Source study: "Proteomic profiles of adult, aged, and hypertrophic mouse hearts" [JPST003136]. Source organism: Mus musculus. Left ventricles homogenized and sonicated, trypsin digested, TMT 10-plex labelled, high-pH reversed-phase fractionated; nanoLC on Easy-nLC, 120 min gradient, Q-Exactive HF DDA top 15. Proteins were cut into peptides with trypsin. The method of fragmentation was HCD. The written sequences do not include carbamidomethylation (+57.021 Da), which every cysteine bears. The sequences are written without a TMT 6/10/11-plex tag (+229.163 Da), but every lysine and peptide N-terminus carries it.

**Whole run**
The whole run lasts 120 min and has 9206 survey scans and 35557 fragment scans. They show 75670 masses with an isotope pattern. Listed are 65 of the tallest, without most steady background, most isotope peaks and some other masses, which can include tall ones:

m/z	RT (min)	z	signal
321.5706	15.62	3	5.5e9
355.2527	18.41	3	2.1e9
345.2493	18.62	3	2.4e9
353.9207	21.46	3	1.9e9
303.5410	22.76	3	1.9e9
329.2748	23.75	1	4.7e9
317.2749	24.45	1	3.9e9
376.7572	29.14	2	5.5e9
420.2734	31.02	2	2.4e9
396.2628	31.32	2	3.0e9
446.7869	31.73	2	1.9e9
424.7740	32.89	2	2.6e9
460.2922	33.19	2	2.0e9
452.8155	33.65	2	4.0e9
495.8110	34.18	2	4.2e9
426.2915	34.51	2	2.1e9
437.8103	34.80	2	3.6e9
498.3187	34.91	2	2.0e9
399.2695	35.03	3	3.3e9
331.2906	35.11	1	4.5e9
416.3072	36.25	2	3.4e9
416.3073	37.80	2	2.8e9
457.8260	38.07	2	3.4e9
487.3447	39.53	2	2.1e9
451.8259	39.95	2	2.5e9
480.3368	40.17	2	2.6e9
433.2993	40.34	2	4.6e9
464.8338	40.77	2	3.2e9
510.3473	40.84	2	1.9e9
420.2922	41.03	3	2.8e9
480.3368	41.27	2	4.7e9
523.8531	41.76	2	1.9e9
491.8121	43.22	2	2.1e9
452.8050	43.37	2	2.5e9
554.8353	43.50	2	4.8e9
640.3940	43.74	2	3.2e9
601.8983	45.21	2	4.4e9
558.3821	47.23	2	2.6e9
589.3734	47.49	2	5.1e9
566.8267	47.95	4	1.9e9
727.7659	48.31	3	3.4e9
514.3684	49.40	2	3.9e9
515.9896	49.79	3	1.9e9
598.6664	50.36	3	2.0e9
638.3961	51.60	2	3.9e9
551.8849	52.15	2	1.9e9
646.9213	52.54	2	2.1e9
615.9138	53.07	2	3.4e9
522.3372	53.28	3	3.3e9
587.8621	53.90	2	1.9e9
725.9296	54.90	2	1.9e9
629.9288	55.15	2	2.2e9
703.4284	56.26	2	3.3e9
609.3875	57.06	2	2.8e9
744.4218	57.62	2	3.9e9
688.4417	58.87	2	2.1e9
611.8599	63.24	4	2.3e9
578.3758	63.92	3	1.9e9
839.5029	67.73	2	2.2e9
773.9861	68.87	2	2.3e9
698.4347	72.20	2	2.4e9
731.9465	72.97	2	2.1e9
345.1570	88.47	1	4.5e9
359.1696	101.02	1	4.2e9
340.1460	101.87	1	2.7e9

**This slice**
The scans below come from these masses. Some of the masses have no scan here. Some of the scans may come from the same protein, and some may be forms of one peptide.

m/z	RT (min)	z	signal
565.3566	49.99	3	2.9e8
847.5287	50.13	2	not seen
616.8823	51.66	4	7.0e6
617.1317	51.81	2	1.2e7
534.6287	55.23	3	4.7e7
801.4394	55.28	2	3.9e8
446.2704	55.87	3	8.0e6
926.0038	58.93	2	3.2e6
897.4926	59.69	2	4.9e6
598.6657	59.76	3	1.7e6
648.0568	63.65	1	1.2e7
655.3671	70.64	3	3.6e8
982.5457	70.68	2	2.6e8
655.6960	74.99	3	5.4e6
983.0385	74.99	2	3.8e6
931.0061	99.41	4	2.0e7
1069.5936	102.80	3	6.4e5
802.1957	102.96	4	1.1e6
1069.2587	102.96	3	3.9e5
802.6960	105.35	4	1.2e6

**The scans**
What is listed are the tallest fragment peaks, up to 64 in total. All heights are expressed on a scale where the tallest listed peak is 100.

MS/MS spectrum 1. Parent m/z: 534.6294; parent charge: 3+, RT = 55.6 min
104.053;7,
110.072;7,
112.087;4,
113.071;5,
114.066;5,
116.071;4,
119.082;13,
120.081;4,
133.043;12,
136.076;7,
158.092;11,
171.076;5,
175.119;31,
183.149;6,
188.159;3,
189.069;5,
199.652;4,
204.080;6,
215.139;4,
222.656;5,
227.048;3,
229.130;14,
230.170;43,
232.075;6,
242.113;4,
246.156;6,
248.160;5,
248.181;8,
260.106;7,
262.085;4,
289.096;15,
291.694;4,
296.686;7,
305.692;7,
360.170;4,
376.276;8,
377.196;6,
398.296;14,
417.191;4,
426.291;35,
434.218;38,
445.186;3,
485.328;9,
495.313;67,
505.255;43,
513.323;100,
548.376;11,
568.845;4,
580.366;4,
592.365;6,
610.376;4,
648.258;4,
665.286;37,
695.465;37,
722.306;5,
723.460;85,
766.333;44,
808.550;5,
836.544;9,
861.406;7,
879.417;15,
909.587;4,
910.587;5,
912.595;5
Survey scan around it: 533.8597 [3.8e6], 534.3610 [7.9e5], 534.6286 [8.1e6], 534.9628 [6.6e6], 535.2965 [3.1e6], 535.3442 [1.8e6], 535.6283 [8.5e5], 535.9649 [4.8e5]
Top candidate: PVSPLLTCAGMAR
Confidence: 0.99
Fragment matches: y1 = 175.119, y2 = 246.156, y3 = 377.196, y4 = 434.218, y5 = 505.255, y6 = 665.286, y7 = 766.333, y8 = 879.417, b2 = 426.291, b3 = 513.323, b4 = 610.376, b5 = 723.460, b6 = 836.544, y1-NH3 = 158.092, y2-NH3 = 229.130, y3-NH3 = 360.170, y4-NH3 = 417.191, y6-NH3 = 648.258, y8-H2O = 861.406, b3-H2O = 495.313, b4-H2O = 592.365, a2 = 398.296, a3 = 485.328, a5 = 695.465, a6 = 808.550, GM internal = 189.069, CA-CO internal = 204.080, LT internal = 215.139, CA internal = 232.075, AGM internal = 260.106, TC internal = 262.085, CAG internal = 289.096, Imm-M = 104.053, Imm-R-NH3 = 112.087, Imm-C(cam) = 133.043, whole tag = 230.170

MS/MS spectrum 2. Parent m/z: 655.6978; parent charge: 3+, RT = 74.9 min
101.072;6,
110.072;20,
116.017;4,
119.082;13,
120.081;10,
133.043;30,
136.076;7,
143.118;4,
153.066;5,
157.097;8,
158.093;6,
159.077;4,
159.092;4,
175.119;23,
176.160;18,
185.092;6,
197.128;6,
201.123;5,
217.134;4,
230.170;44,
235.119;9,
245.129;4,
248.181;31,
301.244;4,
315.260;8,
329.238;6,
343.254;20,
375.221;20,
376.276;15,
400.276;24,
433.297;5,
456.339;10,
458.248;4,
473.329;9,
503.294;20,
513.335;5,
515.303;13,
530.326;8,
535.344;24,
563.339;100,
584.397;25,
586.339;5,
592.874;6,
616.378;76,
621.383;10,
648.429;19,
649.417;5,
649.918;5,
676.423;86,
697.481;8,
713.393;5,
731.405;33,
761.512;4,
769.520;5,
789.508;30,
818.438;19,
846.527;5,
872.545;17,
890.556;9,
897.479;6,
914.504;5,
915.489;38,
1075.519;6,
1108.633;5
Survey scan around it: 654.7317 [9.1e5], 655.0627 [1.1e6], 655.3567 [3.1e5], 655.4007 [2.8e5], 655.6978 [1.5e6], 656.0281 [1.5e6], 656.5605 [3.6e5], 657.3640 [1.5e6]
Top candidate: LGYILTCPSN[Deamidated]LGTGLR
Confidence: 0.99
Fragment matches: y1 = 175.119, y5 = 503.294, y6 = 616.378, y7 = 731.405, y8 = 818.438, y9 = 915.489, y9++ = 458.248, y10 = 1075.519, b1 = 343.254, b2 = 400.276, b3 = 563.339, b4 = 676.423, b5 = 789.508, b6 = 890.556, y1-NH3 = 158.093, y7-H2O = 713.393, y9-H2O = 897.479, b6-H2O = 872.545, a1 = 315.260, a3 = 535.344, a4 = 648.429, a5 = 761.512, PS-CO internal = 157.097, GT internal = 159.077, PS internal = 185.092, Imm-C(cam) = 133.043, Imm-Y = 136.076, whole tag = 230.170

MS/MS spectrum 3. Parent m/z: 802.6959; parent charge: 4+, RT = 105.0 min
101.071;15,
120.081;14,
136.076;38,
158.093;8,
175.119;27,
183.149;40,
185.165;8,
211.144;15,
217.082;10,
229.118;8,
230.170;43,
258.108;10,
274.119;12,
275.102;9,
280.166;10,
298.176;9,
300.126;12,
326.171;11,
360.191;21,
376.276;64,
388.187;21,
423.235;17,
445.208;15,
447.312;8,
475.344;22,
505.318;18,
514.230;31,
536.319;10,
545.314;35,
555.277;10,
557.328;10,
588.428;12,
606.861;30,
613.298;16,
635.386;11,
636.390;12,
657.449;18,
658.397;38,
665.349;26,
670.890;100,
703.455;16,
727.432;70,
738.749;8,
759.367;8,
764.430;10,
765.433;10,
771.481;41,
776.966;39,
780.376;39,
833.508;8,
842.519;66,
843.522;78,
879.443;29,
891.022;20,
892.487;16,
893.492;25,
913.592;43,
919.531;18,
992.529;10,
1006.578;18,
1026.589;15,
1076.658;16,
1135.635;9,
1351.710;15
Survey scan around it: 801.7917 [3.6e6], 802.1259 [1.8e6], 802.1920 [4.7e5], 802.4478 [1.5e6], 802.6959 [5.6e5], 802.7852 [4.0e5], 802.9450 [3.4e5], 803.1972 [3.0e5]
Top candidate: IGRSEVELVQIVIDGVNYLVDCEK via the M+2 peak
Confidence: 0.65
Could also be: IGRSEVELVQIVIDGVN[Deamidated]YLVDCEK via the M+1 peak (confidence 0.30)
A deamidated peptide is hard to tell from a heavier isotope of the unmodified one.
Fragment matches for the first candidate: y1 = 376.276, y2 = 505.318, y3 = 665.349, y4 = 780.376, y5 = 879.443, y6 = 992.529, b8++ = 557.328, b9++ = 606.861, b10++ = 670.890, b11++ = 727.432, b12++ = 776.966, b13++ = 833.508, b14++ = 891.022, b15++ = 919.531, Imm-Q = 101.071, Imm-Y = 136.076, whole tag = 230.170

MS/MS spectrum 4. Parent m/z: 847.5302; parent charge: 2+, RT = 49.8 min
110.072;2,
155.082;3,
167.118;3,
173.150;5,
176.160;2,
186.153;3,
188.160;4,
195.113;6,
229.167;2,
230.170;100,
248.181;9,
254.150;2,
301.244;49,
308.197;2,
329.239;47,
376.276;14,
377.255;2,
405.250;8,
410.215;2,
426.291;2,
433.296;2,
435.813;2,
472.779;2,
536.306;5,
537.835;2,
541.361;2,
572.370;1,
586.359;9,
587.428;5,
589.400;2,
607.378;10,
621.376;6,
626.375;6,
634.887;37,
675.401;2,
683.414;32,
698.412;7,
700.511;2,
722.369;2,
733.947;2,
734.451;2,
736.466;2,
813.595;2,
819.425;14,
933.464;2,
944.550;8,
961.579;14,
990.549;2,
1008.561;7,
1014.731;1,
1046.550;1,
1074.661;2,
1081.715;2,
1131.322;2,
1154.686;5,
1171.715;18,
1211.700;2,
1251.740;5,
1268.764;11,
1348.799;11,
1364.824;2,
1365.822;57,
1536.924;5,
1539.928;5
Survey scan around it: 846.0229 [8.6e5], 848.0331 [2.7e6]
Top candidate: VPPPLPQFGRK
Confidence: 0.99
Fragment matches: y1 = 376.276, y3 = 589.400, y4 = 736.466, y6 = 961.579, y7 = 1074.661, y7++ = 537.835, y8 = 1171.715, y8++ = 586.359, y9 = 1268.764, y9++ = 634.887, y10 = 1365.822, y10++ = 683.414, b1 = 329.239, b2 = 426.291, y3-NH3 = 572.370, y6-NH3 = 944.550, y6-NH3++ = 472.779, y8-NH3 = 1154.686, y9-NH3 = 1251.740, y9-NH3++ = 626.375, y10-NH3 = 1348.799, a1 = 301.244, PP-CO internal = 167.118, PP internal = 195.113, PPL internal = 308.197, PPPL internal = 405.250, whole tag = 230.170

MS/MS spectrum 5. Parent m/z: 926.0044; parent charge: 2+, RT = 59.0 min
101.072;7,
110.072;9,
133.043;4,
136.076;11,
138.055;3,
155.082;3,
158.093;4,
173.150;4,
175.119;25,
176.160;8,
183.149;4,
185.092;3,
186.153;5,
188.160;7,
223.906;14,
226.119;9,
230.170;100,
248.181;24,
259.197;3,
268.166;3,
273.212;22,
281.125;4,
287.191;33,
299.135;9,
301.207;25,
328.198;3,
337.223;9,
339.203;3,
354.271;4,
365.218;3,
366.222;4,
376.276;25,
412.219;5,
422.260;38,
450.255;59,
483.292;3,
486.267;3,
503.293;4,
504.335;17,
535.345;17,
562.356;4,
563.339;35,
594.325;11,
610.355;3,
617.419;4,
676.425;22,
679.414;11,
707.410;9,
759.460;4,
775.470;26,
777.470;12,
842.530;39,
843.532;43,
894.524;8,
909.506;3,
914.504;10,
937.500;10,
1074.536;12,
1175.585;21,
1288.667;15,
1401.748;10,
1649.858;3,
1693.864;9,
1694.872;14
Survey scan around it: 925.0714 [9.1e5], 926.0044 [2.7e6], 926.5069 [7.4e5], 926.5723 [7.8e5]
Top candidate: GYILTCPSNLGTGLR
Confidence: 0.99
Fragment matches: y1 = 175.119, y5 = 503.293, y9 = 914.504, y10 = 1074.536, y11 = 1175.585, y12 = 1288.667, y13 = 1401.748, b1 = 287.191, b2 = 450.255, b3 = 563.339, b4 = 676.425, b5 = 777.470, b6 = 937.500, y1-NH3 = 158.093, y3-NH3 = 328.198, y5-NH3 = 486.267, b5-H2O = 759.460, a1 = 259.197, a2 = 422.260, a3 = 535.345, a6 = 909.506, PS internal = 185.092, PSN-H2O internal = 281.125, PSN internal = 299.135, PSNL internal = 412.219, Imm-C(cam) = 133.043, Imm-Y = 136.076, whole tag = 230.170

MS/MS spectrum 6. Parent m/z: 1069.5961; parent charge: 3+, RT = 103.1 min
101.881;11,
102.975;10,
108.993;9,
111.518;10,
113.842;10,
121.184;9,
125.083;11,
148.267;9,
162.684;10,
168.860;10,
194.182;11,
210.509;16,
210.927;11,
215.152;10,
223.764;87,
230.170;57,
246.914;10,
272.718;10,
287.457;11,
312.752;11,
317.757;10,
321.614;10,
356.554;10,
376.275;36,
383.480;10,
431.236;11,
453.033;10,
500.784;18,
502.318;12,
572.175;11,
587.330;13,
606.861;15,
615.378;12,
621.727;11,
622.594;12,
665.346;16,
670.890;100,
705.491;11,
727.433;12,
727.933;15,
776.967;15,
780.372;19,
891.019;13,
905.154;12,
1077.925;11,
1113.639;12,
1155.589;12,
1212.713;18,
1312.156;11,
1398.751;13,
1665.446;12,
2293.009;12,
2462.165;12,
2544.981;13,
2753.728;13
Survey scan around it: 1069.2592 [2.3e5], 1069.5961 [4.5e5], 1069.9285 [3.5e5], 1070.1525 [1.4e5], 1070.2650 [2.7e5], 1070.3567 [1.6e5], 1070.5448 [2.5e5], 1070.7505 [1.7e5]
Top candidate: IGRSEVELVQIVIDGVNYLVDCEK via the M+1 peak
Confidence: 0.85
Could also be: something unlisted (confidence 0.15)
Fragment matches: y1 = 376.275, y3 = 665.346, y4 = 780.372, y7 = 1155.589, b7++ = 500.784, b8 = 1113.639, b9 = 1212.713, b9++ = 606.861, b10++ = 670.890, b11++ = 727.433, b12++ = 776.967, b14++ = 891.019, whole tag = 230.170, b11++ 13C = 727.933

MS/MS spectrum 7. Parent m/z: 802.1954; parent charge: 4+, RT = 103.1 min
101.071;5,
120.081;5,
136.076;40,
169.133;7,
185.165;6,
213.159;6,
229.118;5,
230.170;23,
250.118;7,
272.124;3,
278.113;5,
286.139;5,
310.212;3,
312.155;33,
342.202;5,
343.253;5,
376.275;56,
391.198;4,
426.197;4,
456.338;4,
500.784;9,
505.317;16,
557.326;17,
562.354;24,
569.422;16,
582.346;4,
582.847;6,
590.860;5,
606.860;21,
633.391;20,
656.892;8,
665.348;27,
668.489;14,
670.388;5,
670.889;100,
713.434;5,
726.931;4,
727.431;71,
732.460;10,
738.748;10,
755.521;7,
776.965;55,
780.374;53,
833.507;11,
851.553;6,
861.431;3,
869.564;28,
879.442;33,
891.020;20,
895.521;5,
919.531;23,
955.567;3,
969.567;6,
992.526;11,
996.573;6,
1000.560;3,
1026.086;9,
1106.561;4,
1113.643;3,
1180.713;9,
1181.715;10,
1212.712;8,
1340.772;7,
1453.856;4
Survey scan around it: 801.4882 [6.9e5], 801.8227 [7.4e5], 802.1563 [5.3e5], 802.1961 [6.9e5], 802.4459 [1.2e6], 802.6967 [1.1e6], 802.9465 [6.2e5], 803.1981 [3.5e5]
Top candidate: IGRSEVELVQIVIDGVNYLVDCEK
Confidence: 0.99
Fragment matches: y1 = 376.275, y2 = 505.317, y3 = 665.348, y4 = 780.374, y5 = 879.442, y6 = 992.526, b1 = 343.253, b7 = 1000.560, b7++ = 500.784, b8 = 1113.643, b8++ = 557.326, b9 = 1212.712, b9++ = 606.860, b10 = 1340.772, b10++ = 670.889, b11 = 1453.856, b11++ = 727.431, b12++ = 776.965, b13++ = 833.507, b14++ = 891.020, b15++ = 919.531, b17++ = 1026.086, y5-H2O = 861.431, LV-CO internal = 185.165, LV internal = 213.159, EV internal = 229.118, NY-CO internal = 250.118, DGV internal = 272.124, NY internal = 278.113, IDG internal = 286.139, VEL internal = 342.202, NYL internal = 391.198, Imm-Q = 101.071, Imm-Y = 136.076, whole tag = 230.170
Probable co-eluting peptide: LLIVSNPVDILTYVAWK, charge 3, m/z 801.49; its peaks: b2 = 456.338, y2 = 562.354, b3 = 569.422, y3 = 633.391, b4 = 668.489, y4 = 732.460, b5 = 755.521, b6 = 869.564, y5 = 895.521, y6 = 996.573, b9 = 1180.713

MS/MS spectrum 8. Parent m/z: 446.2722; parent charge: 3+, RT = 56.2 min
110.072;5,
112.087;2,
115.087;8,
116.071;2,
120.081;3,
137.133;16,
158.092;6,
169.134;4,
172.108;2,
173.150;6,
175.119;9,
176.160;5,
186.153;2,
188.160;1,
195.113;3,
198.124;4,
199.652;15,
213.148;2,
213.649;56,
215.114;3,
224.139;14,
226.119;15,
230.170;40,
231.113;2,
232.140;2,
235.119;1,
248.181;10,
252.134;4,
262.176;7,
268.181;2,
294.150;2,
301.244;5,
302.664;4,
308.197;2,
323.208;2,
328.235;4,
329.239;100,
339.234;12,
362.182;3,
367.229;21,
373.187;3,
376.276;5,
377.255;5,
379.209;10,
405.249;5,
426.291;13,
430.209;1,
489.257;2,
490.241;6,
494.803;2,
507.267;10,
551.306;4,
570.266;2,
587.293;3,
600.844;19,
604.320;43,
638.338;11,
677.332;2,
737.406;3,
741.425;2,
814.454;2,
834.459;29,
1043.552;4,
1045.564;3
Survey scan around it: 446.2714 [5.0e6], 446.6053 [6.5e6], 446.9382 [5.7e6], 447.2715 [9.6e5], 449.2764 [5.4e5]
Compared with scan 4, the neutral mass is about 357.25 Da lighter. The peaks in common include scan 4's b1 and b2. Moved by the same mass: that scan's y4 to 379.209 (y3 here), y6 to 604.320 (y5 here), y8 to 814.454 (y7 here).
Top candidate: VPPPLPQFGR
Confidence: 0.90
Fragment matches: y1 = 175.119, y2 = 232.140, y3 = 379.209, y4 = 507.267, y5 = 604.320, y5++ = 302.664, y7 = 814.454, b1 = 329.239, b2 = 426.291, y1-NH3 = 158.092, y2-NH3 = 215.114, y3-NH3 = 362.182, y4-H2O = 489.257, y4-NH3 = 490.241, y5-NH3 = 587.293, y5-NH3++ = 294.150, a1 = 301.244, PPL internal = 308.197, PQF internal = 373.187, PPPL internal = 405.249, PQFG internal = 430.209, Imm-R-NH3 = 112.087, Imm-F = 120.081, whole tag = 230.170

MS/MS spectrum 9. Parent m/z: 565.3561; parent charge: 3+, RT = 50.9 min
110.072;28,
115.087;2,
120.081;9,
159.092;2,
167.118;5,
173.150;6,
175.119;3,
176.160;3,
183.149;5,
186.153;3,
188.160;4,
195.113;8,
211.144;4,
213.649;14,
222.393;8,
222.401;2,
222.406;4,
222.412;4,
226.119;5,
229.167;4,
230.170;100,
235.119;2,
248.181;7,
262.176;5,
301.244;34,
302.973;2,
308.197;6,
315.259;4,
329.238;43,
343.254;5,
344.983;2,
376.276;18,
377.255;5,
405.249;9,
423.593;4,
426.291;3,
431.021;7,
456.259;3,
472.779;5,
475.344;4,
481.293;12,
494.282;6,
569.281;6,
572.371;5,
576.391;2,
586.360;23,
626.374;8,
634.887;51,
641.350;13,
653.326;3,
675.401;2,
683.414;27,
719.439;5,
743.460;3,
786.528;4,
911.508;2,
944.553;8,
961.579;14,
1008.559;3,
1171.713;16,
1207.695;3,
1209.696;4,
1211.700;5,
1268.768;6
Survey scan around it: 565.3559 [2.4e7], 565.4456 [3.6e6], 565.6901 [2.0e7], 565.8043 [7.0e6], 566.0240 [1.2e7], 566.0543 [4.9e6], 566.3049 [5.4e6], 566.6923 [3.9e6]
Same neutral mass as scan 4, at another charge. Shared peaks include that scan's b2, y1, y6, y8, y8++, y9, y9++ and y10++.
Top candidate: VPPPLPQFGRK
Confidence: 0.99
Fragment matches: y1 = 376.276, y6 = 961.579, y6++ = 481.293, y8 = 1171.713, y8++ = 586.360, y9 = 1268.768, y9++ = 634.887, y9+++ = 423.593, y10++ = 683.414, b1 = 329.238, b2 = 426.291, y3-NH3 = 572.371, y4-NH3 = 719.439, y6-NH3 = 944.553, y6-NH3++ = 472.779, y9-NH3++ = 626.374, a1 = 301.244, PP-CO internal = 167.118, PL-CO internal = 183.149, PP internal = 195.113, PL internal = 211.144, PQ internal = 226.119, PPL internal = 308.197, PPPL internal = 405.249, Imm-F = 120.081, whole tag = 230.170

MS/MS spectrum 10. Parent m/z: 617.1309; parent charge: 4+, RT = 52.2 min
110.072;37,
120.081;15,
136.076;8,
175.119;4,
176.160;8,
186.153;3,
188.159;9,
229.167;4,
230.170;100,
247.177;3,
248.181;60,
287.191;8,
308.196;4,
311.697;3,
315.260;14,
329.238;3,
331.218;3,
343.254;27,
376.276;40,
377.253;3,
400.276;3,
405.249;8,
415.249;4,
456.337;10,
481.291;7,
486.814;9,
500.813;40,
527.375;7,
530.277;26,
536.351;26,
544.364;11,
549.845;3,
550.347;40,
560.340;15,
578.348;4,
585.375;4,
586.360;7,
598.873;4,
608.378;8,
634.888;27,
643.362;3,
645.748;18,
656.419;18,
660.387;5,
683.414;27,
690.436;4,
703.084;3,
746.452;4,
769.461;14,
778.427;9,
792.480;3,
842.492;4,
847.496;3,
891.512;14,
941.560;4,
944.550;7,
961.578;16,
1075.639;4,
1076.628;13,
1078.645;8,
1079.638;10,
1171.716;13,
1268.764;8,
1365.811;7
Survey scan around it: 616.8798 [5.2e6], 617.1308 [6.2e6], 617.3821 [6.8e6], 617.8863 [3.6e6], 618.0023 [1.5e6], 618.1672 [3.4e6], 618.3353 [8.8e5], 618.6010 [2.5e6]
Top candidate: GQDIKVPPPLPQFGRK via the M+1 peak
Confidence: 0.99
Fragment matches: y1 = 376.276, y6 = 961.578, y6++ = 481.291, y8 = 1171.716, y8++ = 586.360, y9 = 1268.764, y9++ = 634.888, y10 = 1365.811, y10++ = 683.414, y13+++ = 645.748, b1 = 287.191, b2 = 415.249, b3 = 530.277, b4 = 643.362, b5++ = 500.813, b6++ = 550.347, b7++ = 598.873, y5-NH3 = 847.496, y6-NH3 = 944.550, b11-NH3++ = 792.480, PPL internal = 308.196, PPPL internal = 405.249, Imm-F = 120.081, whole tag = 230.170

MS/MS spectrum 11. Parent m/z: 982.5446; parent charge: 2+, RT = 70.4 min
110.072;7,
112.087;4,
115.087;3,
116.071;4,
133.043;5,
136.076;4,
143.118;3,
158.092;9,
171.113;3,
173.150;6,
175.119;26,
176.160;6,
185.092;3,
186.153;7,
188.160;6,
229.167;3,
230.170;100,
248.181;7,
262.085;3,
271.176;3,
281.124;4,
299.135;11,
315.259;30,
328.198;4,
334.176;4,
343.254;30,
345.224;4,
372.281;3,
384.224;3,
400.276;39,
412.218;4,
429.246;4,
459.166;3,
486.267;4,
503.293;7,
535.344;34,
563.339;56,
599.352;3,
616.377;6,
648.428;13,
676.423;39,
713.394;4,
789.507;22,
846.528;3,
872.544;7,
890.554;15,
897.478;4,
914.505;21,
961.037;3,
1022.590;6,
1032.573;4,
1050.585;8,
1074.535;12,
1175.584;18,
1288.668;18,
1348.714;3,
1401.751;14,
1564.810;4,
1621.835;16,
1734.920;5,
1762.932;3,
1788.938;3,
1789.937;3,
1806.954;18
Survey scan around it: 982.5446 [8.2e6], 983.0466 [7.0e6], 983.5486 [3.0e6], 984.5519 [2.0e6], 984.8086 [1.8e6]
Relative to scan 2, this peptide measures about 1.00 Da lighter. Recurring here: that scan's b2, b3, b4, b5, b6, y1, y5 and y6. Shifted by that mass: that scan's y9 to 914.505, y10 to 1074.535.
Top candidate: LGYILTCPSNLGTGLR
Confidence: 0.99
Fragment matches: y1 = 175.119, y3 = 345.224, y5 = 503.293, y6 = 616.377, y9 = 914.505, y10 = 1074.535, y11 = 1175.584, y12 = 1288.668, y13 = 1401.751, y14 = 1564.810, y15 = 1621.835, b1 = 343.254, b2 = 400.276, b3 = 563.339, b4 = 676.423, b5 = 789.507, b6 = 890.554, b7 = 1050.585, b10 = 1348.714, y1-NH3 = 158.092, y2-NH3 = 271.176, y3-NH3 = 328.198, y4-NH3 = 429.246, y5-NH3 = 486.267, y6-NH3 = 599.352, y7-NH3 = 713.394, y9-NH3 = 897.478, b6-H2O = 872.544, b7-H2O = 1032.573, a1 = 315.259, a2 = 372.281, a3 = 535.344, a4 = 648.428, a7 = 1022.590, LG-CO internal = 143.118, LG internal = 171.113, PS internal = 185.092, TC internal = 262.085, PSN-H2O internal = 281.124, PSN internal = 299.135, GYI internal = 334.176, PSNL internal = 412.218, CPSN internal = 459.166, Imm-R-NH3 = 112.087, Imm-C(cam) = 133.043, Imm-Y = 136.076, whole tag = 230.170

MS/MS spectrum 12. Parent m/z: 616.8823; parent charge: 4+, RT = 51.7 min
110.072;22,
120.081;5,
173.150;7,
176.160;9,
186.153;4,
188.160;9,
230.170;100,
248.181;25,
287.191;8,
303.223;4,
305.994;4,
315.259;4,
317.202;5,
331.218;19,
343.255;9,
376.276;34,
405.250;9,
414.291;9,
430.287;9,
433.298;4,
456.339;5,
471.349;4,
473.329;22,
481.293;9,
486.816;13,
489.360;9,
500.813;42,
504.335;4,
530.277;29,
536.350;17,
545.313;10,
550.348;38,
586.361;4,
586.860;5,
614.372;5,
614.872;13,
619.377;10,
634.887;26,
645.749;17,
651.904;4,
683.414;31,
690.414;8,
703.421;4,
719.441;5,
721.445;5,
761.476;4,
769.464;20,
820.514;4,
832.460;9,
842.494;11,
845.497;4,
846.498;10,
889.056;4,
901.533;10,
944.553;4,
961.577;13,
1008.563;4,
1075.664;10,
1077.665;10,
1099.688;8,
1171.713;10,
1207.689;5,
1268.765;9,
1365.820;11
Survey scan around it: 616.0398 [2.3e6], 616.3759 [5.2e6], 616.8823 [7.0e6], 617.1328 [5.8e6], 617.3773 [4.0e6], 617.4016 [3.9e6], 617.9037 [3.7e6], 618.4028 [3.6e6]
Compared with scan 9, this peptide measures about 770.45 Da heavier. Recurring here: scan 9's y1, y6, y6++, y8, y8++, y9, y9++ and y10++. Shifted by that mass: scan 9's b1 to 1099.688 (b6 here).
Top candidate: GQDIKVPPPLPQFGRK
Confidence: 0.98
Fragment matches: y1 = 376.276, y6 = 961.577, y6++ = 481.293, y8 = 1171.713, y8++ = 586.361, y9 = 1268.765, y9++ = 634.887, y10 = 1365.820, y10++ = 683.414, y13+++ = 645.749, b1 = 287.191, b3 = 530.277, b5++ = 500.813, b6 = 1099.688, b6++ = 550.348, y4-NH3 = 719.441, y6-NH3 = 944.553, PPPL internal = 405.250, Imm-F = 120.081, whole tag = 230.170, y8++ 13C = 586.860

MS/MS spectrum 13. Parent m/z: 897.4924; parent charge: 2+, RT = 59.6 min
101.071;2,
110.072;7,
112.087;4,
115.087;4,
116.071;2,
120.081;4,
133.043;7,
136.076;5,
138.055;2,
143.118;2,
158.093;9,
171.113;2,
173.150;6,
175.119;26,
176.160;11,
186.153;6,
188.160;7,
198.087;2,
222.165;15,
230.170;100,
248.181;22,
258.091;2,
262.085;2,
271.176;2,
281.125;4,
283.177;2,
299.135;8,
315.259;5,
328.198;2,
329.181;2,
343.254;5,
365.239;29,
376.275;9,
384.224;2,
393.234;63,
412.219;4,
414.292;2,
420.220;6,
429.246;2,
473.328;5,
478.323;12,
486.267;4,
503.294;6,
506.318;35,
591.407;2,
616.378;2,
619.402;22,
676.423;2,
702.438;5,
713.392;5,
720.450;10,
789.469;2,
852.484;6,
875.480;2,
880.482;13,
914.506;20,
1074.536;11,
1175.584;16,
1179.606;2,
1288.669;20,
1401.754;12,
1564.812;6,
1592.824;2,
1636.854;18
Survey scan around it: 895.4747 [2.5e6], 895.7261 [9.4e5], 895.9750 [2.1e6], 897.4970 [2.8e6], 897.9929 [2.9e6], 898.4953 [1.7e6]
Relative to scan 5, this peptide measures about 57.02 Da lighter. Shared peaks include scan 5's y1, y5, y9, y10, y11, y12 and y13. Moved by the same mass: that scan's b2 to 393.234 (b1 here), b3 to 506.318 (b2 here), b4 to 619.402 (b3 here), b5 to 720.450 (b4 here), b6 to 880.482 (b5 here).
Top candidate: YILTCPSNLGTGLR
Confidence: 0.99
Fragment matches: y1 = 175.119, y5 = 503.294, y6 = 616.378, y9 = 914.506, y10 = 1074.536, y11 = 1175.584, y12 = 1288.669, y13 = 1401.754, b1 = 393.234, b2 = 506.318, b3 = 619.402, b4 = 720.450, b5 = 880.482, y1-NH3 = 158.093, y2-NH3 = 271.176, y3-NH3 = 328.198, y4-NH3 = 429.246, y5-NH3 = 486.267, y7-NH3 = 713.392, b4-H2O = 702.438, a1 = 365.239, a2 = 478.323, a3 = 591.407, a5 = 852.484, LG-CO internal = 143.118, LG internal = 171.113, CP internal = 258.091, TC internal = 262.085, PSN-H2O internal = 281.125, PSN internal = 299.135, LGTG internal = 329.181, PSNL internal = 412.219, Imm-R-NH3 = 112.087, Imm-C(cam) = 133.043, Imm-Y = 136.076, whole tag = 230.170

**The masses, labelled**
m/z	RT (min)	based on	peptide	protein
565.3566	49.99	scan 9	VPPPLPQFGRK	Ckmt2
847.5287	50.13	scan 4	VPPPLPQFGRK	Ckmt2
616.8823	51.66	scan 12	GQDIKVPPPLPQFGRK	Ckmt2
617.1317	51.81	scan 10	GQDIKVPPPLPQFGRK via the M+1 peak	Ckmt2
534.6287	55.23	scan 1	PVSPLLTCAGMAR	Ckmt2
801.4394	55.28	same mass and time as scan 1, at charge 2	PVSPLLTCAGMAR	Ckmt2
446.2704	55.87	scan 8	VPPPLPQFGR	Ckmt2
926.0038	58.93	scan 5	GYILTCPSNLGTGLR	Ckmt2 (or a close relative)
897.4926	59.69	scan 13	YILTCPSNLGTGLR	Ckmt2 (or a close relative)
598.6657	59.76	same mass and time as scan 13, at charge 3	YILTCPSNLGTGLR	Ckmt2 (or a close relative)
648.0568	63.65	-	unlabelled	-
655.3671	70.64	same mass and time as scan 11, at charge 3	LGYILTCPSNLGTGLR	Ckmt2 (or a close relative)
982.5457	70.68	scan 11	LGYILTCPSNLGTGLR	Ckmt2 (or a close relative)
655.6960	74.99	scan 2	LGYILTCPSN[Deamidated]LGTGLR	Ckmt2 (or a close relative)
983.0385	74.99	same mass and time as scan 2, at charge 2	LGYILTCPSN[Deamidated]LGTGLR	Ckmt2 (or a close relative)
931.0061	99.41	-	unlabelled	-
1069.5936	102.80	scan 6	IGRSEVELVQIVIDGVNYLVDCEK via the M+1 peak	Ckmt2
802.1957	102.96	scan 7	IGRSEVELVQIVIDGVNYLVDCEK	Ckmt2
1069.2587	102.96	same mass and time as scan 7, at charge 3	IGRSEVELVQIVIDGVNYLVDCEK	Ckmt2
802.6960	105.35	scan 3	IGRSEVELVQIVIDGVNYLVDCEK via the M+2 peak (uncertain)	Ckmt2

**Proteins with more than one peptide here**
- Scans 1, 2, 3, 4, 5, 6, 7, 8, 9, 10, 11, 12 and 13: 8 peptides of Creatine kinase S-type, mitochondrial (Ckmt2, Q6P8J7). These scans cover residues 231-243, 311-326, 376-399 and 404-419 of its 419 residues. 3 of the peptides could also come from a close relative.